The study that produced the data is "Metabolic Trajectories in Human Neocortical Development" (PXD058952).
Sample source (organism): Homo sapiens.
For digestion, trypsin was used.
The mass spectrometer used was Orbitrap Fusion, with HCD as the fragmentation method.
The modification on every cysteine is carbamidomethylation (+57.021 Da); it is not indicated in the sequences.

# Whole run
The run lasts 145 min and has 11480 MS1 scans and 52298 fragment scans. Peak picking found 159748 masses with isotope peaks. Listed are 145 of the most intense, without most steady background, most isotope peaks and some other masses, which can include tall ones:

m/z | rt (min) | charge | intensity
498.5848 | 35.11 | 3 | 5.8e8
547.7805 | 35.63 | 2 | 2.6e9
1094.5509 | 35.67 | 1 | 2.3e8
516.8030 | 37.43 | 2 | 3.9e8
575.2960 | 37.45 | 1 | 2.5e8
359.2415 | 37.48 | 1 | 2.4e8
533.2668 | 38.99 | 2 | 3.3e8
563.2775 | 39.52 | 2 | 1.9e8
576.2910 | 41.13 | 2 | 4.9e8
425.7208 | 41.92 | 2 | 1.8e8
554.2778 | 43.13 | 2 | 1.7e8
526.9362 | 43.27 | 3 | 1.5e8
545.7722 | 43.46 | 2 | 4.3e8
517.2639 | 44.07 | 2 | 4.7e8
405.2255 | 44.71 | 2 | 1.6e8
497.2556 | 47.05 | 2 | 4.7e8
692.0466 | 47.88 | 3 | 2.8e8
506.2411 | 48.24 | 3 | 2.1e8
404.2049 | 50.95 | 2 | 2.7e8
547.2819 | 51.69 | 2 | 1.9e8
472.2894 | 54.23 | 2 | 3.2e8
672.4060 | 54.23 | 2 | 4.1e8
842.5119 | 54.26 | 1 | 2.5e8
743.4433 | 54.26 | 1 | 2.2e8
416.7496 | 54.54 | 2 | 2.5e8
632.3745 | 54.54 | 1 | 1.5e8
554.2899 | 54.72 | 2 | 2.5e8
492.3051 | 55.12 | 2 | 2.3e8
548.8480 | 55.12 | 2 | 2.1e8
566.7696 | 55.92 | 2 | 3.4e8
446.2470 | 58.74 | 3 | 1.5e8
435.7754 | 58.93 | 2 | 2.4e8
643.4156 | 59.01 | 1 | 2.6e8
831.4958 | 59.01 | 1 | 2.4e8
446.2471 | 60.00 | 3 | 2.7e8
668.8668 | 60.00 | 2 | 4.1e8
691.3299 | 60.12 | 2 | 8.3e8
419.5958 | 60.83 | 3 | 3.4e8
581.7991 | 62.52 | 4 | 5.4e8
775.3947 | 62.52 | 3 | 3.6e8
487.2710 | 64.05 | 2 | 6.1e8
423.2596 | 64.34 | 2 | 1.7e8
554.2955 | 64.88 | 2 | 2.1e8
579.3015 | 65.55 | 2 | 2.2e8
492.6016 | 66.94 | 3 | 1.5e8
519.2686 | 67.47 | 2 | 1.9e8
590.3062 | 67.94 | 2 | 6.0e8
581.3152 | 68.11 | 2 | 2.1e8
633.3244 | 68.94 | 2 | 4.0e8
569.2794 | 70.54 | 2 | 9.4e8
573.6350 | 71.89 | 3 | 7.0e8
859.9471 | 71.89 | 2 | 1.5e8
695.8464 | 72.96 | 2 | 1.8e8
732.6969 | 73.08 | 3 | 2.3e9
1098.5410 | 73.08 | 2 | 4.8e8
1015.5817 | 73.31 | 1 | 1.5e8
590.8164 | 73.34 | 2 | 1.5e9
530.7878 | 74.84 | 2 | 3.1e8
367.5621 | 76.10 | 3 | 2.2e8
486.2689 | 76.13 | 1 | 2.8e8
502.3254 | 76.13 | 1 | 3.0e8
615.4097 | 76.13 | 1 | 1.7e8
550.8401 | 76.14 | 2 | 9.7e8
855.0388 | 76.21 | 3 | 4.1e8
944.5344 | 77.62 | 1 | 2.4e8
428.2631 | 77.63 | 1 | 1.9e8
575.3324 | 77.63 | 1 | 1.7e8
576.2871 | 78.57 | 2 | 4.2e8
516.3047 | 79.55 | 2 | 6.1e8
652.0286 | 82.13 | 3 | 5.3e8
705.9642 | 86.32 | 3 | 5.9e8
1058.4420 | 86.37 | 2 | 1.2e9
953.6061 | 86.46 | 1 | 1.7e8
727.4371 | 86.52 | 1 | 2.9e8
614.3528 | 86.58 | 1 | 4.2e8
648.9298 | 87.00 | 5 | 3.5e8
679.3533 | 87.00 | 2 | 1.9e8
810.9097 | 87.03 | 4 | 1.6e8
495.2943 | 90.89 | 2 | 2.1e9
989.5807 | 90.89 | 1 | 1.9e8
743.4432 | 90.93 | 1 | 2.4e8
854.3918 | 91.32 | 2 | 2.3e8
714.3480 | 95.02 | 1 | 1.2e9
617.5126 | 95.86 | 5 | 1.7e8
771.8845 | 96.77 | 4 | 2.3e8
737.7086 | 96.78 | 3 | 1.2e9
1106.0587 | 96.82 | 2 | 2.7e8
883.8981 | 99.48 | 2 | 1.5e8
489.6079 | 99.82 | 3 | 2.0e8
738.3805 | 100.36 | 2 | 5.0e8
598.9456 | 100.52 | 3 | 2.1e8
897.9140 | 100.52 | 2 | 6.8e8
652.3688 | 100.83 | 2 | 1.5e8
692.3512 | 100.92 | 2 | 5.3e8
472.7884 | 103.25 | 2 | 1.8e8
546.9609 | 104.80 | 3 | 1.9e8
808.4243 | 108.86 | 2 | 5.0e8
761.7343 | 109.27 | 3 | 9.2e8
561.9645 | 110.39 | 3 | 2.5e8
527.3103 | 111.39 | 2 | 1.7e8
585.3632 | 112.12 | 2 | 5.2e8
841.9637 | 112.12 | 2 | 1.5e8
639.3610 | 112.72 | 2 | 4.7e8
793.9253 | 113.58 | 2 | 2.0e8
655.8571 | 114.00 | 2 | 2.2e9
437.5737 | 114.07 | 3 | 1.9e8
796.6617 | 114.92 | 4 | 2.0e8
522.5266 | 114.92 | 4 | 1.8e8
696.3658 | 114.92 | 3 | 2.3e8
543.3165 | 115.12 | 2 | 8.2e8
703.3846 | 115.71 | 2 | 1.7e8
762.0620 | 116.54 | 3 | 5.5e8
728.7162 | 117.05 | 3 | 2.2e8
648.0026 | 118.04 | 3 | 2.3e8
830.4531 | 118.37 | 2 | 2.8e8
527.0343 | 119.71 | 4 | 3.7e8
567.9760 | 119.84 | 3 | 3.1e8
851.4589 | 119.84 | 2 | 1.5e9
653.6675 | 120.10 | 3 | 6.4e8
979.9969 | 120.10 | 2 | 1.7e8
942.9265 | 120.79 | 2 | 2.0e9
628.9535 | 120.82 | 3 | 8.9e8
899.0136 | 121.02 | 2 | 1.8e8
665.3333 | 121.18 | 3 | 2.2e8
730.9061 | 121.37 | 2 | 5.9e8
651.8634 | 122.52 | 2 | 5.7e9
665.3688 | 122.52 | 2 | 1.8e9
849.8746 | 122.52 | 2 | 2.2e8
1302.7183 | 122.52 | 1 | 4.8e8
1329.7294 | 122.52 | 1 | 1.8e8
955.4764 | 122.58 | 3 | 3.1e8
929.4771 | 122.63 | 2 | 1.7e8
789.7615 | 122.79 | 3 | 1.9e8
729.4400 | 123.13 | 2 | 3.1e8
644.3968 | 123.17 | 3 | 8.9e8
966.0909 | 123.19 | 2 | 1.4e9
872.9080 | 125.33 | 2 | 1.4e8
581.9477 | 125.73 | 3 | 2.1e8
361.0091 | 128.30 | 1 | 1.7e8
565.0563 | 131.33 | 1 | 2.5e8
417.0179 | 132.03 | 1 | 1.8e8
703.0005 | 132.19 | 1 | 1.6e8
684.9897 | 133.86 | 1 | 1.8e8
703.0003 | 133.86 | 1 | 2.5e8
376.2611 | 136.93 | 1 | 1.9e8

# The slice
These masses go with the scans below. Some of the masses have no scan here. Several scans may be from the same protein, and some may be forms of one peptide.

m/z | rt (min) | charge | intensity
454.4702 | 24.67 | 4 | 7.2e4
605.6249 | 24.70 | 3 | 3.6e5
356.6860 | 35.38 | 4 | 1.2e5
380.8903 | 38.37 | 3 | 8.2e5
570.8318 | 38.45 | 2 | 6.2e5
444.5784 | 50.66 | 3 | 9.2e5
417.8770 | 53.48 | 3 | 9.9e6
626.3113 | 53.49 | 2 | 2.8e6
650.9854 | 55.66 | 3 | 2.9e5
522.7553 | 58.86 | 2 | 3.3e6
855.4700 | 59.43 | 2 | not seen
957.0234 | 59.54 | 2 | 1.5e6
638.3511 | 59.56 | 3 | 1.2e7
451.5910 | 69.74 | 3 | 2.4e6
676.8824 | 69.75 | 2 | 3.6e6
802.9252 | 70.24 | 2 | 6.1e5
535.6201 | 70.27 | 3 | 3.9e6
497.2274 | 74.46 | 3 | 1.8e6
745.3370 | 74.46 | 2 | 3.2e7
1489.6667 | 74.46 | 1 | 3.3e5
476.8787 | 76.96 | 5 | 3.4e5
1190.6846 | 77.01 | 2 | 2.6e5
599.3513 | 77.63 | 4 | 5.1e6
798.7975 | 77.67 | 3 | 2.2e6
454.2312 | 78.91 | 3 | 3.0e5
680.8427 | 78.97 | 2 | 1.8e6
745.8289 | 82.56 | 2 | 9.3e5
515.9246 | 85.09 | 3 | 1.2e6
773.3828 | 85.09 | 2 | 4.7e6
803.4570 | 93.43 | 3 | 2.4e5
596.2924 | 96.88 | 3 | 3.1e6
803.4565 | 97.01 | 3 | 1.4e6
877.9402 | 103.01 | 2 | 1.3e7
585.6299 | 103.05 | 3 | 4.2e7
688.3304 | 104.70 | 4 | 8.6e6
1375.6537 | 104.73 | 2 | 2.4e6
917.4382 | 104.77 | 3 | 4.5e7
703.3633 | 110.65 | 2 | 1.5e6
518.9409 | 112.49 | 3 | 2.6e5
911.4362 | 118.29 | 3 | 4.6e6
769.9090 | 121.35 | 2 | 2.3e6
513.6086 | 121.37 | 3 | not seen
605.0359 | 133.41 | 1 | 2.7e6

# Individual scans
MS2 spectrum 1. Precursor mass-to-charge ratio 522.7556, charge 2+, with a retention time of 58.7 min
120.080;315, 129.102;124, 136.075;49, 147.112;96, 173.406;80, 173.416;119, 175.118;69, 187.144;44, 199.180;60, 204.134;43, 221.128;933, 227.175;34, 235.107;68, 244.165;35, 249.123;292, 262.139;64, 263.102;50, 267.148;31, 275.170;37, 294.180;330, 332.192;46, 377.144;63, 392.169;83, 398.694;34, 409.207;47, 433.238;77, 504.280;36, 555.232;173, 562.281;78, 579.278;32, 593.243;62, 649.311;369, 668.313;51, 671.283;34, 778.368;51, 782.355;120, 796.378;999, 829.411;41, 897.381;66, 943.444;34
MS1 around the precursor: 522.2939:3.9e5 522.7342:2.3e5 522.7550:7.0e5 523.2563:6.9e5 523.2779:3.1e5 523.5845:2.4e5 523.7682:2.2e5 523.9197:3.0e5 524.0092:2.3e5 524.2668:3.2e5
Explained peaks: 147.112 = y(1) +K; 204.134 = y(2) +G; 275.170 = y(3) +A; 332.192 = y(4) +G; 433.238 = y(5) +T; 562.281 = y(6) +E; 649.311 = y(7) +S; 796.378 = y(8) +F; 398.694 = y(8)++; 943.444 = y(9) +F; 249.123 = b(2) +TF; 129.102 = y(1)-H2O; 778.368 = y(8)-H2O; 221.128 = a(2); 235.107 = FS internal; 120.080 = imm(F)
First choice: TFFSETGAGK (near certain, 99%)
Source protein: Tubulin alpha-1A chain (TUBA1A, Q71U36) (or a close relative)

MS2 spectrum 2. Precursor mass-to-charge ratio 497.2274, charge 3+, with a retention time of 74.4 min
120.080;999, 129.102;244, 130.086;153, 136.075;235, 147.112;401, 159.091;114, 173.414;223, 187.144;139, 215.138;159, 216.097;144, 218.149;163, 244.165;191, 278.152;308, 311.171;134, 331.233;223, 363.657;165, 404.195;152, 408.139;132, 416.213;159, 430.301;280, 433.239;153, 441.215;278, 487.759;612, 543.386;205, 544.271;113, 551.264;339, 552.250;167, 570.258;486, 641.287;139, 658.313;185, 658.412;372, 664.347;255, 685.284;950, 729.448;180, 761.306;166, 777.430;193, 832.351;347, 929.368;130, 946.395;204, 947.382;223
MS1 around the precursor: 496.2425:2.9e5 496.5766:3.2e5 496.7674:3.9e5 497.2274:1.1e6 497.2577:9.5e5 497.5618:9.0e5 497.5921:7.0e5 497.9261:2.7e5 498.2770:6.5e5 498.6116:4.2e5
Explained peaks: 147.112 = y(1) +K; 278.152 = y(2) +M; 441.215 = y(3) +Y; 570.258 = y(4) +E; 685.284 = y(5) +D; 832.351 = y(6) +F; 946.395 = y(7) +N; 215.138 = b(2) +LT; 416.213 = b(4) +NS; 544.271 = b(5) +Q; 658.313 = b(6) +N; 129.102 = y(1)-H2O; 130.086 = y(1)-NH3; 552.250 = y(4)-H2O; 929.368 = y(7)-NH3; 311.171 = b(3)-H2O; 641.287 = b(6)-NH3; 187.144 = a(2); 216.097 = TN internal; 408.139 = DEY internal; 120.080 = imm(F); 136.075 = imm(Y)
First choice: LTNSQNFDEYMK (near certain, 99%)
Source protein: Fatty acid-binding protein, brain (FABP7, O15540)
Probable co-eluting peptide: WKDSDEADLVLAK (3+, m/z 497.26): 218.149 = y(2); 331.233 = y(3); 430.301 = y(4); 543.386 = y(5); 658.412 = y(6); 729.448 = y(7); 761.306 = b(6)

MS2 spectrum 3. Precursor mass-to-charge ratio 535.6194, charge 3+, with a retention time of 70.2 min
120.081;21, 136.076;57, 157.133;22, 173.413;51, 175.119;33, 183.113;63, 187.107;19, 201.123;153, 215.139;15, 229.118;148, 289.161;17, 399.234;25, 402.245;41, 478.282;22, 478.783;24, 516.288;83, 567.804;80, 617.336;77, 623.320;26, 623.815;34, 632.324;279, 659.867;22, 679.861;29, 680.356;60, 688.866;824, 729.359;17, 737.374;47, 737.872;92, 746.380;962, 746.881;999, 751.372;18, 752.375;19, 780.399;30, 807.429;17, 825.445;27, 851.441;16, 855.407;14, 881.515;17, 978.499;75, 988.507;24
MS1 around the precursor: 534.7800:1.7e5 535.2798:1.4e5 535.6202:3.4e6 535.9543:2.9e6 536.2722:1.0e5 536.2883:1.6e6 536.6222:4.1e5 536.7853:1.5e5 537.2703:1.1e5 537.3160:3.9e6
Explained peaks: 175.119 = y(1) +R; 289.161 = y(2) +N; 402.245 = y(3) +L; 516.288 = y(4) +N; 617.336 = y(5) +T; 780.399 = y(6) +Y; 978.499 = y(8) +PT; 567.804 = y(9)++ +R; 632.324 = y(10)++ +E; 688.866 = y(11)++ +I; 746.380 = y(12)++ +D; 229.118 = b(2) +LD; 825.445 = b(7); 988.507 = b(8) +Y; 623.320 = y(10)-H2O++; 623.815 = y(10)-NH3++; 679.861 = y(11)-H2O++; 680.356 = y(11)-NH3++; 737.374 = y(12)-H2O++; 737.872 = y(12)-NH3++; 807.429 = b(7)-H2O; 201.123 = a(2); 399.234 = IER internal; 136.076 = imm(Y); 746.881 = y(12)++ isotope
First choice: LDIERPTYTNLNR (near certain, 99%)
Source protein: Tubulin alpha-1A chain (TUBA1A, Q71U36) (or a close relative)

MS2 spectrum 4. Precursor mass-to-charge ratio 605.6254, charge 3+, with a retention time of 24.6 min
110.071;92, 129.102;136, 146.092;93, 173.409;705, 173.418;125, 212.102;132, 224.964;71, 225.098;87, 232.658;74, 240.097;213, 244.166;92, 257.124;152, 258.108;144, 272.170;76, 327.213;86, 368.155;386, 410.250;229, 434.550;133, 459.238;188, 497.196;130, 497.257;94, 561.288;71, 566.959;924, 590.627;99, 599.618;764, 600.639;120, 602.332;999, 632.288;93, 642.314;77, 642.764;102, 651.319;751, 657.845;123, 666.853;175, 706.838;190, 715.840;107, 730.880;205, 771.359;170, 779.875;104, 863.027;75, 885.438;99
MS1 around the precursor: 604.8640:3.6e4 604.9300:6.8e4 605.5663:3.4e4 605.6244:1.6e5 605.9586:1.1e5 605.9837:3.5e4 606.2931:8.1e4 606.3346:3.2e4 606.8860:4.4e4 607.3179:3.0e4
Explained peaks: 272.170 = y(2) +PR; 327.213 = y(5)++ +PKR; 459.238 = y(7)++ +PS[Phospho]; 651.319 = y(11)++; 715.840 = y(12)++ +E; 779.875 = y(13)++ +Q; 257.124 = b(2) +QQ; 410.250 = y(7)-H3PO4++; 602.332 = y(11)-H3PO4++; 642.314 = y(11)-H2O++; 666.853 = y(12)-H3PO4++; 706.838 = y(12)-H2O++; 730.880 = y(13)-H3PO4++; 771.359 = y(13)-NH3++; 240.097 = b(2)-NH3; 368.155 = b(3)-NH3; 497.196 = b(4)-NH3; 599.618 = p-H2O+++; 258.108 = QE internal
First choice: QQQEPTGEPS[Phospho]PKRPR (very likely, 85%)
Source protein: High mobility group protein HMGI-C (HMGA2, P52926)

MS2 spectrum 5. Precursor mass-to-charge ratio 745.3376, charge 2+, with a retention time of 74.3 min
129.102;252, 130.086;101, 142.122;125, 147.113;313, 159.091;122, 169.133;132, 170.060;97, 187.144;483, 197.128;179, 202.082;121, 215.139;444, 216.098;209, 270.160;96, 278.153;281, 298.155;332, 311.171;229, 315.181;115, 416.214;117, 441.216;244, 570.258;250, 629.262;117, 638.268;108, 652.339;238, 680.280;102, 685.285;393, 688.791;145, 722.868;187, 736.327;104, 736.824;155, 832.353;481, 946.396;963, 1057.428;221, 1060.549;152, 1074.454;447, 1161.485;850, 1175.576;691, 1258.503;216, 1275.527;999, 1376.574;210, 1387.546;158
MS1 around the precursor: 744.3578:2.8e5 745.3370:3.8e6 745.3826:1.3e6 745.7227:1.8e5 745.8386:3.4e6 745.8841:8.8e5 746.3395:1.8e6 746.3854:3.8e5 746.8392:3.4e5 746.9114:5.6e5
The same neutral mass as scan 2, in a different charge state and at about the same time. Recurring here: scan 2's b(4), y(1), y(2), y(3), y(4), y(5), y(6) and y(7).
Explained peaks: 147.113 = y(1) +K; 278.153 = y(2) +M; 441.216 = y(3) +Y; 570.258 = y(4) +E; 685.285 = y(5) +D; 832.353 = y(6) +F; 946.396 = y(7) +N; 1074.454 = y(8) +Q; 1161.485 = y(9) +S; 1275.527 = y(10) +N; 638.268 = y(10)++; 1376.574 = y(11) +T; 688.791 = y(11)++; 215.139 = b(2) +LT; 416.214 = b(4) +NS; 129.102 = y(1)-H2O; 130.086 = y(1)-NH3; 1057.428 = y(8)-NH3; 1258.503 = y(10)-NH3; 629.262 = y(10)-H2O++; 680.280 = y(11)-NH3++; 197.128 = b(2)-H2O; 311.171 = b(3)-H2O; 187.144 = a(2); 736.327 = p-H2O++; 736.824 = p-NH3++; 202.082 = NS internal; 216.098 = TN internal
First choice: LTNSQNFDEYMK (near certain, 99%)
Source protein: Fatty acid-binding protein, brain (FABP7, O15540)

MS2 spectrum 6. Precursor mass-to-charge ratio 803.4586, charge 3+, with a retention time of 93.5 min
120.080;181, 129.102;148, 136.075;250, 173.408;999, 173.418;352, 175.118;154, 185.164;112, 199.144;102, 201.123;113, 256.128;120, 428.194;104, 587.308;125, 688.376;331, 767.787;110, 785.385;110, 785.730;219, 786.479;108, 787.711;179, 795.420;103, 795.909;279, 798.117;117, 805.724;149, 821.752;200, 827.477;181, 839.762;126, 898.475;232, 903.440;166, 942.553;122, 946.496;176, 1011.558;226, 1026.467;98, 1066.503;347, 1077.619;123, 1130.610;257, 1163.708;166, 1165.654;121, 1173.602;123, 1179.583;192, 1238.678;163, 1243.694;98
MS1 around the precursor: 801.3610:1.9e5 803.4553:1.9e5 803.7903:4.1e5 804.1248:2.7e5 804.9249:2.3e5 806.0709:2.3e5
Explained peaks: 175.118 = y(1) +R; 786.479 = y(7); 1130.610 = y(10) +SQE; 1243.694 = y(11) +I; 827.477 = y(15)++; 256.128 = b(2) +[Formyl]-QV; 1165.654 = b(11)
First choice: [Formyl]-QVGNVTKPTVIISQEGDKVVIR (long shot, 35%)
Source protein: Fatty acid-binding protein, brain (FABP7, O15540), if the peptide is right

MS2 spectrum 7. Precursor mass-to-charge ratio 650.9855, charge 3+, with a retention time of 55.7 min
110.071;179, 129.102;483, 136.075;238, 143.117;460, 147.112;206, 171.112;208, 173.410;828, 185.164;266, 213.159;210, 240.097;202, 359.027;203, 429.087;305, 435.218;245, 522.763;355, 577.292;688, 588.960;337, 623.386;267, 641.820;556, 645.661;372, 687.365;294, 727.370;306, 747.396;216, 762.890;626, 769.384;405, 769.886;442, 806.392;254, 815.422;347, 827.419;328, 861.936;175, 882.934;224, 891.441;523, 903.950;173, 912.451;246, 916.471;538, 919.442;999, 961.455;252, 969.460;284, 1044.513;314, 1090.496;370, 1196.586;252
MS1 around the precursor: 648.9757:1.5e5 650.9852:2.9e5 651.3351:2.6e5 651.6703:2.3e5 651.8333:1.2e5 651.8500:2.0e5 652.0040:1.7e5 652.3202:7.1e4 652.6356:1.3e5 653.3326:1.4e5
Explained peaks: 147.112 = y(1) +K; 435.218 = y(5); 577.292 = y(7) +AA; 747.396 = y(9) +GI; 919.442 = y(11) +N[Deamidated]G; 129.102 = y(1)-H2O
First choice: QSSAVSTSGNLN[Deamidated]GGIAAGSSGK (toss-up, 60%)
Source protein: Set1/Ash2 histone methyltransferase complex subunit ASH2 (ASH2L, Q9UBL3), if the peptide is right

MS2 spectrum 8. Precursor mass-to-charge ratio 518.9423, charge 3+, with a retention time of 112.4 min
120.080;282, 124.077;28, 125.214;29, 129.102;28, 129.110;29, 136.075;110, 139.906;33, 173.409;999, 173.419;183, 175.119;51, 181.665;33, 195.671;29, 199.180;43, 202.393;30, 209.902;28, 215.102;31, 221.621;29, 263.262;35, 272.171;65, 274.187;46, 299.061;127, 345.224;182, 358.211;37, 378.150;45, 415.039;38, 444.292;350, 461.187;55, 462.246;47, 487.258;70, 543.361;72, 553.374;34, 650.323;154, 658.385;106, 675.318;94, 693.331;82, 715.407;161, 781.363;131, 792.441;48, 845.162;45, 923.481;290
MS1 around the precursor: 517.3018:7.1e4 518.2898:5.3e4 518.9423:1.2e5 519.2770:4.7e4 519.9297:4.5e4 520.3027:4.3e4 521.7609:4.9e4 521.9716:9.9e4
Explained peaks: 175.119 = y(1) +R; 274.187 = y(2) +V; 345.224 = y(3) +A; 444.292 = y(4) +V; 543.361 = y(5) +V; 658.385 = y(6) +D; 715.407 = y(7) +G; 358.211 = y(7)++; 378.150 = b(3) +MVM[Oxidation]; 693.331 = b(6) +TLT; 461.187 = b(4)-H2O; 675.318 = b(6)-H2O; 120.080 = imm(F)
First choice: MVM[Oxidation]TLTFGDVVAVR (toss-up, 50%); alternatively M[Oxidation]VMTLTFGDVVAVR (toss-up, 50%)
The doubt is over which residue is modified.
Source protein: Fatty acid-binding protein, brain (FABP7, O15540)

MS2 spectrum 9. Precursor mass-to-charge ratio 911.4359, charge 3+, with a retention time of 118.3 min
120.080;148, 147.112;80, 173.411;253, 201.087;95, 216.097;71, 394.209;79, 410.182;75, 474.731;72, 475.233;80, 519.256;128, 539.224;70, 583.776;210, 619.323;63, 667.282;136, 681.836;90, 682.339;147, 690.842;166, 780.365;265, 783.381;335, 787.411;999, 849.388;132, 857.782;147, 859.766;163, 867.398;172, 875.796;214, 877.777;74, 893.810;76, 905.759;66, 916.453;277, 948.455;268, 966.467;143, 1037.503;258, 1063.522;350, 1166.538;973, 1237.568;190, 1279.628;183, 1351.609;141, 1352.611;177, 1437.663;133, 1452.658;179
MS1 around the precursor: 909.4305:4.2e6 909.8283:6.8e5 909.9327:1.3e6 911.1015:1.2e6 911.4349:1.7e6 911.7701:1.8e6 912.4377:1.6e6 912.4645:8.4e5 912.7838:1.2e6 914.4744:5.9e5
Explained peaks: 147.112 = y(1) +K; 619.323 = y(5); 787.411 = y(7) +PA; 394.209 = y(7)++; 916.453 = y(8) +E; 1063.522 = y(9) +F; 867.398 = y(15)++; 905.759 = p-NH3+++; 120.080 = imm(F)
First choice: AYHEQLSVAEIT[Dehydrated]NACFEPANQMVK (long shot, 20%); alternatively AYHEQLSVAE[Dehydrated]ITNACFEPANQMVK (long shot, 5%); alternatively AYHEQLS[Dehydrated]VAEITNACFEPANQMVK (long shot, 5%); alternatively AYHE[Dehydrated]QLSVAEITNACFEPANQMVK (long shot, 5%)
The doubt is over which residue is modified.
Source protein: Tubulin alpha-1A chain (TUBA1A, Q71U36) (or a close relative), if the peptide is right

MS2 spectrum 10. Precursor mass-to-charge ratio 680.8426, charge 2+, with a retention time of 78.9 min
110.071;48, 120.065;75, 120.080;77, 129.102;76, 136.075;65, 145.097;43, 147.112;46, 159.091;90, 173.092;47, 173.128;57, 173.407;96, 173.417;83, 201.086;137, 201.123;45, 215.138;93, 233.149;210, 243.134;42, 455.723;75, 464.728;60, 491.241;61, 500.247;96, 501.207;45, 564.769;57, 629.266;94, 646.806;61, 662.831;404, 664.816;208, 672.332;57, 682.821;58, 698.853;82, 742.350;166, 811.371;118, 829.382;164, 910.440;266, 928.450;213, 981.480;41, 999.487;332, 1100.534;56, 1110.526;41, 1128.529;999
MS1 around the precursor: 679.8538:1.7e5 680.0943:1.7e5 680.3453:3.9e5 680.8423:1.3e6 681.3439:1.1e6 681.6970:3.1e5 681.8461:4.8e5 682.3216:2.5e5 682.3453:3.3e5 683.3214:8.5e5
Explained peaks: 120.065 = y(1) +T; 233.149 = y(2) +I; 501.207 = b(4); 629.266 = b(5) +Q; 742.350 = b(6) +L; 829.382 = b(7) +S; 928.450 = b(8) +V; 464.728 = b(8)++; 999.487 = b(9) +A; 500.247 = b(9)++; 1128.529 = b(10) +E; 564.769 = b(10)++; 215.138 = y(2)-H2O; 811.371 = b(7)-H2O; 910.440 = b(8)-H2O; 455.723 = b(8)-H2O++; 981.480 = b(9)-H2O; 491.241 = b(9)-H2O++; 1110.526 = b(10)-H2O; 1100.534 = a(10); 672.332 = p-NH3++; 173.092 = AE-CO internal; 173.128 = LS-CO internal; 201.086 = AE internal; 201.123 = LS internal; 243.134 = EI internal; 110.071 = imm(H); 136.075 = imm(Y)
First choice: AYHEQLSVAEIT (near certain, 99%)
Source protein: Tubulin alpha-1A chain (TUBA1A, Q71U36) (or a close relative)

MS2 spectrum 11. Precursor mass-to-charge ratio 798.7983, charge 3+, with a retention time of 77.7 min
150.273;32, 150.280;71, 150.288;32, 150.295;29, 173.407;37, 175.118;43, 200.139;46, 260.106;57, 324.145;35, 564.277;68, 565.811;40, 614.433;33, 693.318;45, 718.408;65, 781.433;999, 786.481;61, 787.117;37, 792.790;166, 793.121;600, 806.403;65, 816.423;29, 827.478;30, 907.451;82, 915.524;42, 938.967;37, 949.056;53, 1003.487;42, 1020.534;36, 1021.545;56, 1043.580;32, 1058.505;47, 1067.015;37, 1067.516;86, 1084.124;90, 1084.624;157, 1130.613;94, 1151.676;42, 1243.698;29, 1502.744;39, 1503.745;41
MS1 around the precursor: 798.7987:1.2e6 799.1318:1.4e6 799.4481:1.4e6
Explained peaks: 175.118 = y(1) +R; 614.433 = y(5); 786.481 = y(7) +GD; 915.524 = y(8) +E; 1043.580 = y(9) +Q; 1130.613 = y(10) +S; 565.811 = y(10)++; 1243.698 = y(11) +I; 827.478 = y(15)++; 949.056 = y(17)++ +TK[Methyl]; 1084.124 = y(20)++ +GNV; 1151.676 = b(11); 200.139 = a(2); 792.790 = p-H2O+++; 793.121 = p-NH3+++; 1084.624 = y(20)++ isotope
First choice: QVGNVTK[Methyl]PTVIISQEGDKVVIR (toss-up, 40%)
Source protein: Fatty acid-binding protein, brain (FABP7, O15540), if the peptide is right

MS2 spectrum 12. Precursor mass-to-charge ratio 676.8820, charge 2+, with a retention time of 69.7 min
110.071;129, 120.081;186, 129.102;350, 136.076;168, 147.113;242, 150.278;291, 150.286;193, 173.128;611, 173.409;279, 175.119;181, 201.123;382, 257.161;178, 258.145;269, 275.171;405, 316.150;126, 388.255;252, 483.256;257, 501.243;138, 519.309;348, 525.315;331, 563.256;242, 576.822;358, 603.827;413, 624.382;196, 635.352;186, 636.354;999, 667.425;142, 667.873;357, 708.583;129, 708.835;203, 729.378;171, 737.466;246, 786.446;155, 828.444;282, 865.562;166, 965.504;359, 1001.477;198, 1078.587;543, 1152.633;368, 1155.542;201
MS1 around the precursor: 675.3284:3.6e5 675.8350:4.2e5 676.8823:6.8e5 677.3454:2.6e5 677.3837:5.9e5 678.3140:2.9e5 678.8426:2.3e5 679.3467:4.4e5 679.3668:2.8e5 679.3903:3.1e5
Explained peaks: 147.113 = y(1) +K; 275.171 = y(2) +Q; 388.255 = y(3) +I; 525.315 = y(4) +H; 624.382 = y(5) +V; 737.466 = y(6) +L; 865.562 = y(7) +K; 519.309 = y(9)++ +GD; 1152.633 = y(10) +D; 576.822 = y(10)++; 201.123 = b(2) +SL; 316.150 = b(3) +D; 729.378 = b(7); 828.444 = b(8) +V; 965.504 = b(9) +H; 483.256 = b(9)++; 1078.587 = b(10) +I; 603.827 = b(11)++ +Q; 129.102 = y(1)-H2O; 257.161 = y(2)-H2O; 258.145 = y(2)-NH3; 173.128 = a(2); 667.873 = p-H2O++; 110.071 = imm(H)
First choice: SLDGDKLVHIQK (near certain, 99%)
Source protein: Fatty acid-binding protein, brain (FABP7, O15540)

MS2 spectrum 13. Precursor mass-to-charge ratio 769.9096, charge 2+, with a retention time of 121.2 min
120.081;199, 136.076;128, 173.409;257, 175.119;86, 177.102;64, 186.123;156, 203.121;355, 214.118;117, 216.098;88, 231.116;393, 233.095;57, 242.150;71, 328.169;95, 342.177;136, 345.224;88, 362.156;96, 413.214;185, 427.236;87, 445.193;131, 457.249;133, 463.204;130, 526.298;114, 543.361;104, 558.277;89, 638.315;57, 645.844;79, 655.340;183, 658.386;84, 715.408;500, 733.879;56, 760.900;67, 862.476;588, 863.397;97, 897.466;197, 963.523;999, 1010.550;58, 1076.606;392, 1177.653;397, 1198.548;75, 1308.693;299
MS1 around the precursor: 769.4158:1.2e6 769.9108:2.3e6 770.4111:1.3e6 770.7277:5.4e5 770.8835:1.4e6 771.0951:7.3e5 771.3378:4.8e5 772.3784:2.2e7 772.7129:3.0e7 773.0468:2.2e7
Explained peaks: 175.119 = y(1) +R; 345.224 = y(3) +AV; 543.361 = y(5) +VV; 658.386 = y(6) +D; 715.408 = y(7) +G; 862.476 = y(8) +F; 963.523 = y(9) +T; 1076.606 = y(10) +L; 1177.653 = y(11) +T; 1308.693 = y(12) +M; 231.116 = b(2) +MV; 362.156 = b(3) +M; 463.204 = b(4) +T; 645.844 = y(12)-H2O++; 445.193 = b(4)-H2O; 558.277 = b(5)-H2O; 203.121 = a(2); 760.900 = p-H2O++; 233.095 = MT internal; 120.081 = imm(F)
First choice: MVMTLTFGDVVAVR (near certain, 99%)
Source protein: Fatty acid-binding protein, brain (FABP7, O15540)

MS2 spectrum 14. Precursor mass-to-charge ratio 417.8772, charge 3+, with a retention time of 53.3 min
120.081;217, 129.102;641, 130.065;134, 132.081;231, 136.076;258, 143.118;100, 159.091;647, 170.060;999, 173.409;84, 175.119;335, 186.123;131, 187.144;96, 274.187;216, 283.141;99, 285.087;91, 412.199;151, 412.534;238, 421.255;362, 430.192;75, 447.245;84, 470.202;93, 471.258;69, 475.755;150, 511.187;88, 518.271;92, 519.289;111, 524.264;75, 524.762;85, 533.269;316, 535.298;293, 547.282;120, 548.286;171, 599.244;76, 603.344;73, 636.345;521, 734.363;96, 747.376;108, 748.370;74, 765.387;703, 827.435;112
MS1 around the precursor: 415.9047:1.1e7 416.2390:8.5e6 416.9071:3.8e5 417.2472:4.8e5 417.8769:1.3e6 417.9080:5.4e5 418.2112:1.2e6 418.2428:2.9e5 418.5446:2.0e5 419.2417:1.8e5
Explained peaks: 175.119 = y(1) +R; 274.187 = y(2) +V; 421.255 = y(3) +F; 535.298 = y(4) +N; 636.345 = y(5) +T; 765.387 = y(6) +E; 447.245 = y(7)++ +K; 475.755 = y(8)++ +G; 533.269 = y(9)++ +D; 518.271 = y(4)-NH3; 747.376 = y(6)-H2O; 524.264 = y(9)-H2O++; 470.202 = b(4)-NH3; 599.244 = b(5)-NH3; 412.199 = p-NH3+++; 186.123 = GK internal; 430.192 = DGKE internal; 120.081 = imm(F); 159.091 = imm(W); 524.762 = y(9)-H2O++ isotope
First choice: WDGKETNFVR (near certain, 99%)
Source protein: Fatty acid-binding protein, brain (FABP7, O15540)

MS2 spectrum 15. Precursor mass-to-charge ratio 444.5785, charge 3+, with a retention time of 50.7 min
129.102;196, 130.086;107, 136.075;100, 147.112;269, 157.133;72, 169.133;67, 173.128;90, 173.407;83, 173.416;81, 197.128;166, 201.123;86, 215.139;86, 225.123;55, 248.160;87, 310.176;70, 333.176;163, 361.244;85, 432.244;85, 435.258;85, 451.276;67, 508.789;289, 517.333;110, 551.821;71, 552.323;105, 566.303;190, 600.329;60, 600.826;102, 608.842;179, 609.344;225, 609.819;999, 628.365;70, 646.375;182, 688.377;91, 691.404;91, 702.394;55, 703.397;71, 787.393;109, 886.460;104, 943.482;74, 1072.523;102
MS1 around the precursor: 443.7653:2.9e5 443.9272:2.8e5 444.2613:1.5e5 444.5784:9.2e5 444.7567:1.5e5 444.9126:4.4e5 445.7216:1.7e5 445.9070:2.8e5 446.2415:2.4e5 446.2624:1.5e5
Explained peaks: 147.112 = y(1) +K; 333.176 = y(3) +GE; 432.244 = y(4) +V; 451.276 = y(8)++; 508.789 = y(9)++ +D; 566.303 = y(10)++ +D; 609.819 = y(11)++ +S; 201.123 = b(2) +IS; 129.102 = y(1)-H2O; 130.086 = y(1)-NH3; 173.128 = a(2); 197.128 = LT-H2O internal; 215.139 = LT internal
First choice: ISDDRLTVVGEK (near certain, 99%)
Source protein: Set1/Ash2 histone methyltransferase complex subunit ASH2 (ASH2L, Q9UBL3)

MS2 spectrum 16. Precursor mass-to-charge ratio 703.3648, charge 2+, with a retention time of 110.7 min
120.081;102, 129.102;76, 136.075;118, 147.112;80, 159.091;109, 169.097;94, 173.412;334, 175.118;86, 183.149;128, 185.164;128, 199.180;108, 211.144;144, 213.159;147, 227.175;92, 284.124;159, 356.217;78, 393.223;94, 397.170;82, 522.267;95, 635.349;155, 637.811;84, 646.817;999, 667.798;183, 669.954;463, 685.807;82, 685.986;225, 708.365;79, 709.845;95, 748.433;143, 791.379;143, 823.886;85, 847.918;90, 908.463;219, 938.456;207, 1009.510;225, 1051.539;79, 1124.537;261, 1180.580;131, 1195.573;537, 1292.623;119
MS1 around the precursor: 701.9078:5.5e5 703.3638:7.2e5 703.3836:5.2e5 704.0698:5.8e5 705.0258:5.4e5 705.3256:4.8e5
Explained peaks: 175.118 = y(1) +R; 393.223 = y(3) +FA; 522.267 = y(4) +E; 635.349 = y(5) +L; 748.433 = y(6) +L; 908.463 = y(7) +C; 1009.510 = y(8) +T; 1124.537 = y(9) +D; 1195.573 = y(10) +A; 1292.623 = y(11) +P; 646.817 = y(11)++; 211.144 = b(2) +LP; 637.811 = y(11)-H2O++; 183.149 = a(2); 169.097 = PA internal; 199.180 = LL-CO internal; 227.175 = LL internal; 284.124 = PAD internal; 356.217 = LLE internal; 120.081 = imm(F)
First choice: LPADTCLLEFAR (near certain, 99%)
Source protein: Lysophosphatidylcholine acyltransferase 1 (LPCAT1, Q8NF37)

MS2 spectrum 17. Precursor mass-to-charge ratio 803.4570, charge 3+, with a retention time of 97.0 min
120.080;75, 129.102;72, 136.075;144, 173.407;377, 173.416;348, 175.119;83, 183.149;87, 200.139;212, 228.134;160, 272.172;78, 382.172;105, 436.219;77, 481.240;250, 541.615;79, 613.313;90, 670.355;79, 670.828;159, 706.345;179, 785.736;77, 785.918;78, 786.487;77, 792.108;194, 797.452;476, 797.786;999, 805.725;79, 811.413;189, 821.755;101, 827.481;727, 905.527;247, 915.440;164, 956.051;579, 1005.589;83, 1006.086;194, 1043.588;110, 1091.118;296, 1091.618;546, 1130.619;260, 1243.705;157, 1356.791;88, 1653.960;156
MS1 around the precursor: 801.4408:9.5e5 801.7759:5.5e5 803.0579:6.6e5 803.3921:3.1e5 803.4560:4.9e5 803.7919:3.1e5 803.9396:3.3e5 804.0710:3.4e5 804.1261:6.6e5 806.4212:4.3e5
Explained peaks: 175.119 = y(1) +R; 786.487 = y(7); 1043.588 = y(9) +QE; 1130.619 = y(10) +S; 1243.705 = y(11) +I; 1356.791 = y(12) +I; 1653.960 = y(15) +PTV; 827.481 = y(15)++; 905.527 = y(16)++ +K[Formyl]; 956.051 = y(17)++ +T; 1005.589 = y(18)++ +V; 1091.118 = y(20)++ +GN; 228.134 = b(2) +QV; 382.172 = b(4)-NH3; 481.240 = b(5)-NH3; 200.139 = a(2); 797.452 = p-H2O+++; 797.786 = p-NH3+++; 1006.086 = y(18)++ isotope; 1091.618 = y(20)++ isotope
First choice: QVGNVTK[Formyl]PTVIISQEGDKVVIR (very likely, 90%)
Source protein: Fatty acid-binding protein, brain (FABP7, O15540)

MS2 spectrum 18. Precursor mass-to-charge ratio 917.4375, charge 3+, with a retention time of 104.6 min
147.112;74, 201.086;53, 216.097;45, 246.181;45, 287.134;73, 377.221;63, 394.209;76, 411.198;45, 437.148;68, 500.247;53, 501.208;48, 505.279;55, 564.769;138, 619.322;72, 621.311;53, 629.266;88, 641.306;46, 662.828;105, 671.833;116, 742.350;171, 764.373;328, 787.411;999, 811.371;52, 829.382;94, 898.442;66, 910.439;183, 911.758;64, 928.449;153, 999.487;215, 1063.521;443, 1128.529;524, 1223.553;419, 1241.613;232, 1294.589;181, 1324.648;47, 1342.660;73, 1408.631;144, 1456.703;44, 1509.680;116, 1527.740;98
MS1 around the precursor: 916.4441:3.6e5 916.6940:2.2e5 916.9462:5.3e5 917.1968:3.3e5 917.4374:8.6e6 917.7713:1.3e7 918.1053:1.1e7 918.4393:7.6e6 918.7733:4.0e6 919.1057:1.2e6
Against scan 10, this peptide measures about 1389.62 Da heavier. Recurring here: that scan's b(5), b(6), b(7), b(8), b(9), b(9)++, b(10) and b(10)++. Moved by the same mass: that scan's y(1) to 1509.680 (y(13) here).
Explained peaks: 147.112 = y(1) +K; 246.181 = y(2) +V; 377.221 = y(3) +M; 505.279 = y(4) +Q; 619.322 = y(5) +N; 787.411 = y(7) +PA; 394.209 = y(7)++; 1063.521 = y(9) +FE; 1223.553 = y(10) +C; 1294.589 = y(11) +A; 1408.631 = y(12) +N; 1509.680 = y(13) +T; 501.208 = b(4); 629.266 = b(5) +Q; 742.350 = b(6) +L; 829.382 = b(7) +S; 928.449 = b(8) +V; 999.487 = b(9) +A; 500.247 = b(9)++; 1128.529 = b(10) +E; 564.769 = b(10)++; 1241.613 = b(11) +I; 621.311 = b(11)++; 1342.660 = b(12) +T; 671.833 = b(12)++; 1456.703 = b(13) +N; 1527.740 = b(14) +A; 764.373 = b(14)++; 898.442 = y(8)-H2O; 811.371 = b(7)-H2O; 910.439 = b(8)-H2O; 1324.648 = b(12)-H2O; 662.828 = b(12)-H2O++; 911.758 = p-NH3+++; 201.086 = AE internal; 216.097 = TN internal; 287.134 = TNA internal; 411.198 = PANQ internal; 437.148 = CFE internal; 641.306 = PANQMV internal
First choice: AYHEQLSVAEITNACFEPANQMVK (near certain, 99%)
Source protein: Tubulin alpha-1A chain (TUBA1A, Q71U36) (or a close relative)

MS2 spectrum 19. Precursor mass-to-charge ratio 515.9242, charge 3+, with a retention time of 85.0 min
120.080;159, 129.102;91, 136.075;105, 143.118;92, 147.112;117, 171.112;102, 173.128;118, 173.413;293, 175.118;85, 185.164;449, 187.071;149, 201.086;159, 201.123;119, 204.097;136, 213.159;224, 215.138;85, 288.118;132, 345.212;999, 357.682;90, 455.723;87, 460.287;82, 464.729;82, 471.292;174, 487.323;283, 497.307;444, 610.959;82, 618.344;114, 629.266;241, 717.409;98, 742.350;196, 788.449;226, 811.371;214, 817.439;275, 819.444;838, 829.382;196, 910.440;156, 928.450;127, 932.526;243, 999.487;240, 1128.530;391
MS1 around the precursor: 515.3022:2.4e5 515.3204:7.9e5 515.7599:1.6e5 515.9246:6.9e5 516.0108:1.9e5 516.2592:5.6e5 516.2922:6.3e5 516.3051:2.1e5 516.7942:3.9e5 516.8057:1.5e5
Against scan 10, the neutral mass is about 185.08 Da heavier. The peaks in common include that scan's b(5), b(6), b(7), b(8), b(8)++, b(9) and b(10).
Explained peaks: 204.097 = y(2) +NA; 629.266 = b(5); 742.350 = b(6) +L; 829.382 = b(7) +S; 928.450 = b(8) +V; 464.729 = b(8)++; 999.487 = b(9) +A; 1128.530 = b(10) +E; 187.071 = y(2)-NH3; 288.118 = y(3)-NH3; 811.371 = b(7)-H2O; 910.440 = b(8)-H2O; 455.723 = b(8)-H2O++; 136.075 = imm(Y)
First choice: AYHEQLSVAEITNA (near certain, 99%)
Source protein: Tubulin alpha-1A chain (TUBA1A, Q71U36) (or a close relative)

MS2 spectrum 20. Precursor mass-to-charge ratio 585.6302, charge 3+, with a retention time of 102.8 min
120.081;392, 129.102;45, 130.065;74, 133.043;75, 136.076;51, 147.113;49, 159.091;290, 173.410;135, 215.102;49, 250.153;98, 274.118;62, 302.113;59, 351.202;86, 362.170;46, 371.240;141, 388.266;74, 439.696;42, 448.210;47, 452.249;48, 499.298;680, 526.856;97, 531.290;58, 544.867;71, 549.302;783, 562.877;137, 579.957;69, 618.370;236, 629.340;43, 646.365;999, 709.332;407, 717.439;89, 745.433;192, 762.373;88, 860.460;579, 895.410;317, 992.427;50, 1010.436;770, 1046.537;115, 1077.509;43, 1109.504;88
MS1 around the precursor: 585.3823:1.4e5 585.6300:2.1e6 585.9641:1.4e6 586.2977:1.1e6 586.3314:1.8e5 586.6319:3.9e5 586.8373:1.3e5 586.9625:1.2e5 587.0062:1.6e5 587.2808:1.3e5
Explained peaks: 147.113 = y(1) +K; 351.202 = y(3) +GF; 452.249 = y(4) +T; 549.302 = y(5) +P; 709.332 = y(6) +C; 895.410 = y(7) +W; 448.210 = y(7)++; 1010.436 = y(8) +D; 1109.504 = y(9) +V; 371.240 = b(3) +RTI; 499.298 = b(4) +Q; 250.153 = b(4)++; 646.365 = b(5) +F; 745.433 = b(6) +V; 860.460 = b(7) +D; 1046.537 = b(8) +W; 129.102 = y(1)-H2O; 531.290 = y(5)-H2O; 439.696 = y(7)-NH3++; 992.427 = y(8)-H2O; 629.340 = b(5)-NH3; 618.370 = a(5); 717.439 = a(6); 215.102 = VD internal; 274.118 = DW-CO internal; 302.113 = DW internal; 362.170 = FVD internal; 120.081 = imm(F); 133.043 = imm(C(cam)); 159.091 = imm(W)
First choice: RTIQFVDWCPTGFK (near certain, 99%)
Source protein: Tubulin alpha-1A chain (TUBA1A, Q71U36) (or a close relative)

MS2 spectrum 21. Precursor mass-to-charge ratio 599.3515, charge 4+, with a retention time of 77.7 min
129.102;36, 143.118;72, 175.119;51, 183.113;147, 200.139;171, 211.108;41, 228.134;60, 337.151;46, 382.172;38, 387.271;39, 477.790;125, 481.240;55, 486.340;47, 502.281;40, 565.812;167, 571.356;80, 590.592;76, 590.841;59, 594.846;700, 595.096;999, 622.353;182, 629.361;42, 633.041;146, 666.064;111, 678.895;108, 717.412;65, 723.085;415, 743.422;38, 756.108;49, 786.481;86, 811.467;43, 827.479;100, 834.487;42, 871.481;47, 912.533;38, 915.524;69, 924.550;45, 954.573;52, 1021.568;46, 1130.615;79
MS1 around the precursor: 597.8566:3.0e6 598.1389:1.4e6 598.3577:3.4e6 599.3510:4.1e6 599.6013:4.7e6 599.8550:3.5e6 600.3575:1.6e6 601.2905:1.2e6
Against scan 17, the neutral mass is about 13.97 Da lighter. Recurring here: scan 17's b(2), y(1), y(7), y(10) and y(15)++.
Explained peaks: 175.119 = y(1) +R; 387.271 = y(3) +VI; 486.340 = y(4) +V; 786.481 = y(7) +GDK; 915.524 = y(8) +E; 1130.615 = y(10) +SQ; 565.812 = y(10)++; 622.353 = y(11)++ +I; 678.895 = y(12)++ +I; 827.479 = y(15)++ +PTV; 633.041 = y(17)+++ +TK[Methyl]; 666.064 = y(18)+++ +V; 723.085 = y(20)+++ +GN; 756.108 = y(21)+++ +V; 228.134 = b(2) +QV; 211.108 = b(2)-NH3; 382.172 = b(4)-NH3; 481.240 = b(5)-NH3; 1021.568 = b(10)-NH3; 200.139 = a(2); 594.846 = p-H2O++++; 595.096 = p-NH3++++
First choice: QVGNVTK[Methyl]PTVIISQEGDKVVIR (likely, 80%)
Source protein: Fatty acid-binding protein, brain (FABP7, O15540), if the peptide is right

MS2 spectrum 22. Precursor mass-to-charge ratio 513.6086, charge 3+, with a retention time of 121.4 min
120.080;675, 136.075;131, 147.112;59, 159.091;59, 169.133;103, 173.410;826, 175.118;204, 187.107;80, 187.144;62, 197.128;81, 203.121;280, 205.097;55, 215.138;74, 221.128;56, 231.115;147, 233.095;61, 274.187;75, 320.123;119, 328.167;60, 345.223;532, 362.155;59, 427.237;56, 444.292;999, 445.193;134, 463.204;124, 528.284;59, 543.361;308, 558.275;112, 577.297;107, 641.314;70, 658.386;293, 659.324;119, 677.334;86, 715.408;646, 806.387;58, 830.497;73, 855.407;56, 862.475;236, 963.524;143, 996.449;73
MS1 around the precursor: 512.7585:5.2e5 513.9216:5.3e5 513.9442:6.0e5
Same neutral mass as scan 13, at another charge and at about the same time. Recurring here: that scan's b(4), y(1), y(3), y(5), y(6), y(7), y(8) and y(9).
Explained peaks: 175.118 = y(1) +R; 274.187 = y(2) +V; 345.223 = y(3) +A; 444.292 = y(4) +V; 543.361 = y(5) +V; 658.386 = y(6) +D; 715.408 = y(7) +G; 862.475 = y(8) +F; 963.524 = y(9) +T; 231.115 = b(2) +MV; 362.155 = b(3) +M; 463.204 = b(4) +T; 677.334 = b(6) +LT; 996.449 = b(9) +FGD; 445.193 = b(4)-H2O; 558.275 = b(5)-H2O; 659.324 = b(6)-H2O; 806.387 = b(7)-H2O; 203.121 = a(2); 187.144 = TL-CO internal; 197.128 = TL-H2O internal; 205.097 = FG internal; 215.138 = TL internal; 233.095 = MT internal; 320.123 = FGD internal; 120.080 = imm(F)
First choice: MVMTLTFGDVVAVR (near certain, 99%)
Source protein: Fatty acid-binding protein, brain (FABP7, O15540)

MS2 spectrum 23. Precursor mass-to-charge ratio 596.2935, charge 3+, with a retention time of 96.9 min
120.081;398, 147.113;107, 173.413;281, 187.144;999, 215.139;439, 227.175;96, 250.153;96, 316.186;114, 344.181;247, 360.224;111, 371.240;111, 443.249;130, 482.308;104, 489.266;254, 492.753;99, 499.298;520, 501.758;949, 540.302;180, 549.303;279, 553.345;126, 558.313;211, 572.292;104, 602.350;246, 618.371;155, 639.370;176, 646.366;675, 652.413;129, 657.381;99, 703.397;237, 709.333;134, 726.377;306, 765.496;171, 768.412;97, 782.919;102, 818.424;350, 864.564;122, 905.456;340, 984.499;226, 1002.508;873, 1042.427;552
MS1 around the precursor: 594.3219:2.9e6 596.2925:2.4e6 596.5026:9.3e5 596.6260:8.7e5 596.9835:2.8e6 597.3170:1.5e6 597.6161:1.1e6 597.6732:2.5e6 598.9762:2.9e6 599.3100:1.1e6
Against scan 20, the neutral mass is about 31.99 Da heavier. The peaks in common include that scan's b(3), b(4), b(4)++, b(5), y(1), y(5) and y(6). Shifted by that mass: scan 20's y(8) to 1042.427.
Explained peaks: 147.113 = y(1) +K; 549.303 = y(5); 709.333 = y(6) +C; 1042.427 = y(8) +DW[Dioxidation]; 371.240 = b(3) +RTI; 499.298 = b(4) +Q; 250.153 = b(4)++; 646.366 = b(5) +F; 618.371 = a(5); 120.081 = imm(F)
First choice: RTIQFVDW[Dioxidation]CPTGFK (very likely, 90%)
Source protein: Tubulin alpha-1A chain (TUBA1A, Q71U36) (or a close relative)

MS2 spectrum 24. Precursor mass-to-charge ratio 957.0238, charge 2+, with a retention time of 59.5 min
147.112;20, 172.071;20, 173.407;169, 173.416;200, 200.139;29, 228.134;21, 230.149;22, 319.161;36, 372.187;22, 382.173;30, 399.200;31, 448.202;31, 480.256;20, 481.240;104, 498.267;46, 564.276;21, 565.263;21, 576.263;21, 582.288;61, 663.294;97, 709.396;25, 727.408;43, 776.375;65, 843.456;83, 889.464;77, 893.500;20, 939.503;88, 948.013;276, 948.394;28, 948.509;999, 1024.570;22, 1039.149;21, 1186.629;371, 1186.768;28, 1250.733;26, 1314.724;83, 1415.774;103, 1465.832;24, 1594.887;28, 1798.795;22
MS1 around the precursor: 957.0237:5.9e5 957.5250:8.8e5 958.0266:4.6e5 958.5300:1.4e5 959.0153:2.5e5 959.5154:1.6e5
Explained peaks: 147.112 = y(1) +K; 319.161 = y(3) +GD; 448.202 = y(4) +E; 576.263 = y(5) +Q; 663.294 = y(6) +S; 776.375 = y(7) +I; 889.464 = y(8) +I; 1186.629 = y(11) +PTV; 1314.724 = y(12) +K; 1415.774 = y(13) +T; 843.456 = y(16)++ +GNV; 228.134 = b(2) +QV; 399.200 = b(4) +GN; 498.267 = b(5) +V; 727.408 = b(7) +TK; 1024.570 = b(10) +PTV; 1250.733 = b(12) +II; 1465.832 = b(14) +SQ; 1594.887 = b(15) +E; 382.173 = b(4)-NH3; 480.256 = b(5)-H2O; 481.240 = b(5)-NH3; 582.288 = b(6)-NH3; 709.396 = b(7)-H2O; 200.139 = a(2); 948.013 = p-H2O++; 948.509 = p-NH3++; 172.071 = GN internal; 230.149 = TK internal; 372.187 = GNVT internal
First choice: QVGNVTKPTVIISQEGDK (near certain, 99%)
Source protein: Fatty acid-binding protein, brain (FABP7, O15540)

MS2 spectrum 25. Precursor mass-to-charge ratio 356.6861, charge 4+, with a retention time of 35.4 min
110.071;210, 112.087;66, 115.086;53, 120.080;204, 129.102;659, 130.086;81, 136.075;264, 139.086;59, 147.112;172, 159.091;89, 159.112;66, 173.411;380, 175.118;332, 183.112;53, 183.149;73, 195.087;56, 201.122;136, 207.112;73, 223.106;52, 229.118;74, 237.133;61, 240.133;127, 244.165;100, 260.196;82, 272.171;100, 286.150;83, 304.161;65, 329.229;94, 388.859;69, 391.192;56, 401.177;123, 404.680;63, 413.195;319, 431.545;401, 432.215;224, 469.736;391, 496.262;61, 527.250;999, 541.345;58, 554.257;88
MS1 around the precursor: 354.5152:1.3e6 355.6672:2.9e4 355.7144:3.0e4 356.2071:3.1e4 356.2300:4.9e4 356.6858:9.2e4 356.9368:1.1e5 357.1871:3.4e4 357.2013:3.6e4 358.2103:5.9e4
Explained peaks: 175.118 = y(1) +R; 304.161 = y(2) +E; 391.192 = y(3) +S; 554.257 = y(4) +Y; 413.195 = y(6)++ +DR; 469.736 = y(7)++ +L; 527.250 = y(8)++ +D; 286.150 = y(2)-H2O; 404.680 = y(6)-NH3++; 112.087 = imm(R-NH3); 136.075 = imm(Y)
First choice: LEKDLDRYSER (near certain, 99%)
Source protein: Lysophosphatidylcholine acyltransferase 1 (LPCAT1, Q8NF37)

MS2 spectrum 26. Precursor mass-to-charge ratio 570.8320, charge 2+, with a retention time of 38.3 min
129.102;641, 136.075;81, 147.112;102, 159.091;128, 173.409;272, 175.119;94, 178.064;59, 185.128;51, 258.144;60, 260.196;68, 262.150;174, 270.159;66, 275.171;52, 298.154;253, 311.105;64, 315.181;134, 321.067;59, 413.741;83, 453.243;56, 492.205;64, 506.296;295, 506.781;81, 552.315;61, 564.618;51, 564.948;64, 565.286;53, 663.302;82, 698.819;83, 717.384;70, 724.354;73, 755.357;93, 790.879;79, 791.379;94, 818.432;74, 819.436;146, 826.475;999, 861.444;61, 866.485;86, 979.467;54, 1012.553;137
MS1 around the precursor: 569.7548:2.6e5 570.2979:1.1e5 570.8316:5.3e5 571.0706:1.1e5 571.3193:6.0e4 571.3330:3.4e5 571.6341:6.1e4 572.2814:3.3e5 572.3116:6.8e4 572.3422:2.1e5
Explained peaks: 147.112 = y(1) +K; 275.171 = y(2) +Q; 826.475 = y(7); 413.741 = y(7)++; 1012.553 = y(8) +W; 506.781 = y(8)++; 315.181 = b(2) +KW; 866.485 = b(7); 129.102 = y(1)-H2O; 258.144 = y(2)-NH3; 298.154 = b(2)-NH3; 453.243 = PQQV internal; 552.315 = PQQVV internal; 159.091 = imm(W)
First choice: KWPQQVVQK (near certain, 99%)
Source protein: High mobility group protein HMGI-C (HMGA2, P52926)

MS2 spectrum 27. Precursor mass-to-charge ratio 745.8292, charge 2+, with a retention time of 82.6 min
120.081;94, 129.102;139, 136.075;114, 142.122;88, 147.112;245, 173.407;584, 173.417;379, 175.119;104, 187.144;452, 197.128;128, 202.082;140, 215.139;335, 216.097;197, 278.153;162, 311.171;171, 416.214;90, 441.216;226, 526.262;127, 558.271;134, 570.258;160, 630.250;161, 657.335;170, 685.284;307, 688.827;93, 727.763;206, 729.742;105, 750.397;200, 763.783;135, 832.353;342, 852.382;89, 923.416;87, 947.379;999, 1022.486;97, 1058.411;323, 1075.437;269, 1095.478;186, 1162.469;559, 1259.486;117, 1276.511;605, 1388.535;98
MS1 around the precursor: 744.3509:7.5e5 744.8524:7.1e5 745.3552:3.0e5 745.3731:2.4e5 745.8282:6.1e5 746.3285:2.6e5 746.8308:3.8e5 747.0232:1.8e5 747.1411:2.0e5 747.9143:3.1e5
Against scan 5, the neutral mass is about 0.98 Da heavier. Recurring here: scan 5's b(2), b(4), y(1), y(2), y(3), y(4), y(5) and y(6). Shifted by that mass: scan 5's y(7) to 947.379, y(8) to 1075.437, y(9) to 1162.469, y(10) to 1276.511.
Explained peaks: 147.112 = y(1) +K; 278.153 = y(2) +M; 441.216 = y(3) +Y; 570.258 = y(4) +E; 685.284 = y(5) +D; 832.353 = y(6) +F; 947.379 = y(7) +N[Deamidated]; 1075.437 = y(8) +Q; 1162.469 = y(9) +S; 1276.511 = y(10) +N; 215.139 = b(2) +LT; 416.214 = b(4) +NS; 129.102 = y(1)-H2O; 1058.411 = y(8)-NH3; 1259.486 = y(10)-NH3; 630.250 = y(10)-NH3++; 197.128 = b(2)-H2O; 311.171 = b(3)-H2O; 526.262 = b(5)-H2O; 187.144 = a(2); 202.082 = NS internal; 216.097 = TN internal; 120.081 = imm(F); 136.075 = imm(Y)
First choice: LTNSQN[Deamidated]FDEYMK (near certain, 99%)
Source protein: Fatty acid-binding protein, brain (FABP7, O15540)

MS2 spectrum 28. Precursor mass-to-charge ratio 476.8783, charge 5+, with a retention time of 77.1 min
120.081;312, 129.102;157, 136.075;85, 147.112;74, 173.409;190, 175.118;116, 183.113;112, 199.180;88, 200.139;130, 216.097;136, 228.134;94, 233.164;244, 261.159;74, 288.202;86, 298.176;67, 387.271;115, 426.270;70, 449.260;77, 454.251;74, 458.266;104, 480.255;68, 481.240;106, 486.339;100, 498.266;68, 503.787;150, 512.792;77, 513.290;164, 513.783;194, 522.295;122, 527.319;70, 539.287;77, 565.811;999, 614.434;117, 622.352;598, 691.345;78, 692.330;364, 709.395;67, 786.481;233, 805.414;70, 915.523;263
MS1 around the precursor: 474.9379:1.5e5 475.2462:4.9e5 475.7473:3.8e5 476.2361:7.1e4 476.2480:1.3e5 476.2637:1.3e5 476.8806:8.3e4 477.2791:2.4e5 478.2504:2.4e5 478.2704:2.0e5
Against scan 17, the neutral mass is about 27.99 Da lighter. The peaks in common include scan 17's b(2), y(1) and y(7).
Explained peaks: 175.118 = y(1) +R; 288.202 = y(2) +I; 387.271 = y(3) +V; 486.339 = y(4) +V; 614.434 = y(5) +K; 786.481 = y(7) +GD; 915.523 = y(8) +E; 458.266 = y(8)++; 522.295 = y(9)++ +Q; 565.811 = y(10)++ +S; 622.352 = y(11)++ +I; 228.134 = b(2) +QV; 498.266 = b(5) +GNV; 512.792 = b(10)++; 449.260 = y(8)-H2O++; 513.290 = y(9)-H2O++; 513.783 = y(9)-NH3++; 480.255 = b(5)-H2O; 481.240 = b(5)-NH3; 709.395 = b(7)-H2O; 454.251 = b(9)-H2O++; 503.787 = b(10)-H2O++; 200.139 = a(2); 216.097 = SQ internal; 298.176 = PTV internal; 426.270 = VTKP internal
First choice: QVGNVTKPTVIISQEGDKVVIR (near certain, 99%)
Source protein: Fatty acid-binding protein, brain (FABP7, O15540)

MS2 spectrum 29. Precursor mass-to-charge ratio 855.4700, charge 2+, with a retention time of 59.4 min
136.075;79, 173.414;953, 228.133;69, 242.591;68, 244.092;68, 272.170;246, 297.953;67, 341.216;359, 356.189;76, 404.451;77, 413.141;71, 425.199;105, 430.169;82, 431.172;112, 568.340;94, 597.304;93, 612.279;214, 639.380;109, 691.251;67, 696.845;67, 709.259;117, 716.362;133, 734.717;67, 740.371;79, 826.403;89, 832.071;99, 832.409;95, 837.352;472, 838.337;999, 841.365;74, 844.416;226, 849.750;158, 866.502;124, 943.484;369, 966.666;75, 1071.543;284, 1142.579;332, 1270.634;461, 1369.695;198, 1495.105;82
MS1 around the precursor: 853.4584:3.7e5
Explained peaks: 272.170 = y(2) +PR; 716.362 = y(6); 844.416 = y(7) +Q; 943.484 = y(8) +V; 1071.543 = y(9) +Q; 1142.579 = y(10) +A; 1270.634 = y(11) +Q; 1369.695 = y(12) +V; 341.216 = b(3) +VLQ; 568.340 = b(5) +VQ; 639.380 = b(6) +A; 866.502 = b(8) +QV; 826.403 = y(7)-H2O; 740.371 = y(13)-H2O++; 356.189 = QVQ internal
First choice: VLQVQAQVQSQTQPR (near certain, 99%)
Source protein: Cip1-interacting zinc finger protein (CIZ1, Q9ULV3)

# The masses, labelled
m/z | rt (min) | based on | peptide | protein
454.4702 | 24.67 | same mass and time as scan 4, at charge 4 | QQQEPTGEPS[Phospho]PKRPR | HMGA2
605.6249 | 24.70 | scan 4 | QQQEPTGEPS[Phospho]PKRPR | HMGA2
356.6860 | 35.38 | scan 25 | LEKDLDRYSER | LPCAT1
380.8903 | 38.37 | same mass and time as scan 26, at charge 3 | KWPQQVVQK | HMGA2
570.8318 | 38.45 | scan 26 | KWPQQVVQK | HMGA2
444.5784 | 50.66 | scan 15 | ISDDRLTVVGEK | ASH2L
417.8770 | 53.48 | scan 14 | WDGKETNFVR | FABP7
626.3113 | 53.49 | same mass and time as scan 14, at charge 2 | WDGKETNFVR | FABP7
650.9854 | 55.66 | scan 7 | QSSAVSTSGNLN[Deamidated]GGIAAGSSGK (uncertain) | ASH2L, if the peptide is right
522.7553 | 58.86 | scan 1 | TFFSETGAGK | TUBA1A (or a close relative)
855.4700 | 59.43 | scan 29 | VLQVQAQVQSQTQPR | CIZ1
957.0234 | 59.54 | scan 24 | QVGNVTKPTVIISQEGDK | FABP7
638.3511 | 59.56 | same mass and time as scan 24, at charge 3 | QVGNVTKPTVIISQEGDK | FABP7
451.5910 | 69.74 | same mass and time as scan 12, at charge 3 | SLDGDKLVHIQK | FABP7
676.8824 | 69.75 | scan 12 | SLDGDKLVHIQK | FABP7
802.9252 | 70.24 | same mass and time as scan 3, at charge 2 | LDIERPTYTNLNR | TUBA1A (or a close relative)
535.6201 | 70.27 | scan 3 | LDIERPTYTNLNR | TUBA1A (or a close relative)
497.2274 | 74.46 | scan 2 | LTNSQNFDEYMK | FABP7
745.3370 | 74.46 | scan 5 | LTNSQNFDEYMK | FABP7
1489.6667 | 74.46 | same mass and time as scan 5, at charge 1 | LTNSQNFDEYMK | FABP7
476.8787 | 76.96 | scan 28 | QVGNVTKPTVIISQEGDKVVIR | FABP7
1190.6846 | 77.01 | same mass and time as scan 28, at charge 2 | QVGNVTKPTVIISQEGDKVVIR | FABP7
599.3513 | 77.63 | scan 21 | QVGNVTK[Methyl]PTVIISQEGDKVVIR (uncertain) | FABP7, if the peptide is right
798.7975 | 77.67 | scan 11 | QVGNVTK[Methyl]PTVIISQEGDKVVIR (only a guess) | FABP7, if the peptide is right
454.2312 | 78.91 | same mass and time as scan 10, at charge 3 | AYHEQLSVAEIT | TUBA1A (or a close relative)
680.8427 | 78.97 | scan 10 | AYHEQLSVAEIT | TUBA1A (or a close relative)
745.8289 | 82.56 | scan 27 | LTNSQN[Deamidated]FDEYMK | FABP7
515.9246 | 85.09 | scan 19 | AYHEQLSVAEITNA | TUBA1A (or a close relative)
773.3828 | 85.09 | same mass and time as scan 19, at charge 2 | AYHEQLSVAEITNA | TUBA1A (or a close relative)
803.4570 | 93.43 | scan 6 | [Formyl]-QVGNVTKPTVIISQEGDKVVIR (only a guess) | FABP7, if the peptide is right
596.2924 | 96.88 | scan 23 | RTIQFVDW[Dioxidation]CPTGFK | TUBA1A (or a close relative)
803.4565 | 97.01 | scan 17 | QVGNVTK[Formyl]PTVIISQEGDKVVIR | FABP7
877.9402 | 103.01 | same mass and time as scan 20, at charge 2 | RTIQFVDWCPTGFK | TUBA1A (or a close relative)
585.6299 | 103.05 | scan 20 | RTIQFVDWCPTGFK | TUBA1A (or a close relative)
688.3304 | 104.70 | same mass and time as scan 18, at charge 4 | AYHEQLSVAEITNACFEPANQMVK | TUBA1A (or a close relative)
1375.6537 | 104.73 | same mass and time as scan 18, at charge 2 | AYHEQLSVAEITNACFEPANQMVK | TUBA1A (or a close relative)
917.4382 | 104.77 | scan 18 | AYHEQLSVAEITNACFEPANQMVK | TUBA1A (or a close relative)
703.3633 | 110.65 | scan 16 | LPADTCLLEFAR | LPCAT1
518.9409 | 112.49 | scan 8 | MVM[Oxidation]TLTFGDVVAVR (site uncertain) | FABP7
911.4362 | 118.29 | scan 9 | AYHEQLSVAEIT[Dehydrated]NACFEPANQMVK (only a guess) | TUBA1A (or a close relative), if the peptide is right
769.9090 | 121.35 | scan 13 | MVMTLTFGDVVAVR | FABP7
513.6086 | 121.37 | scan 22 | MVMTLTFGDVVAVR | FABP7
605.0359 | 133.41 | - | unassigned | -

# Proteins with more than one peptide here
- Scans 1, 3, 10, 18, 19, 20 and 23: 6 peptides of Tubulin alpha-1A chain (TUBA1A, Q71U36). These scans cover residues 51-60, 217-229, 281-304 and 339-352 of its 451 residues. Each could also come from a close relative. Scan 9 may belong here too.
- Scans 2, 5, 8, 12, 13, 14, 17, 22, 24, 27 and 28: 6 peptides of Fatty acid-binding protein, brain (FABP7, O15540). These scans cover residues 11-22, 32-53, 86-107 and 114-127 of its 132 residues. Scans 6, 11 and 21 may belong here too.
- Scans 4 and 26: 2 peptides of High mobility group protein HMGI-C (HMGA2, P52926). These scans cover residues 35-49 and 82-90 of its 109 residues.
- Scans 16 and 25: 2 peptides of Lysophosphatidylcholine acyltransferase 1 (LPCAT1, Q8NF37). These scans cover residues 325-336 and 348-358 of its 534 residues.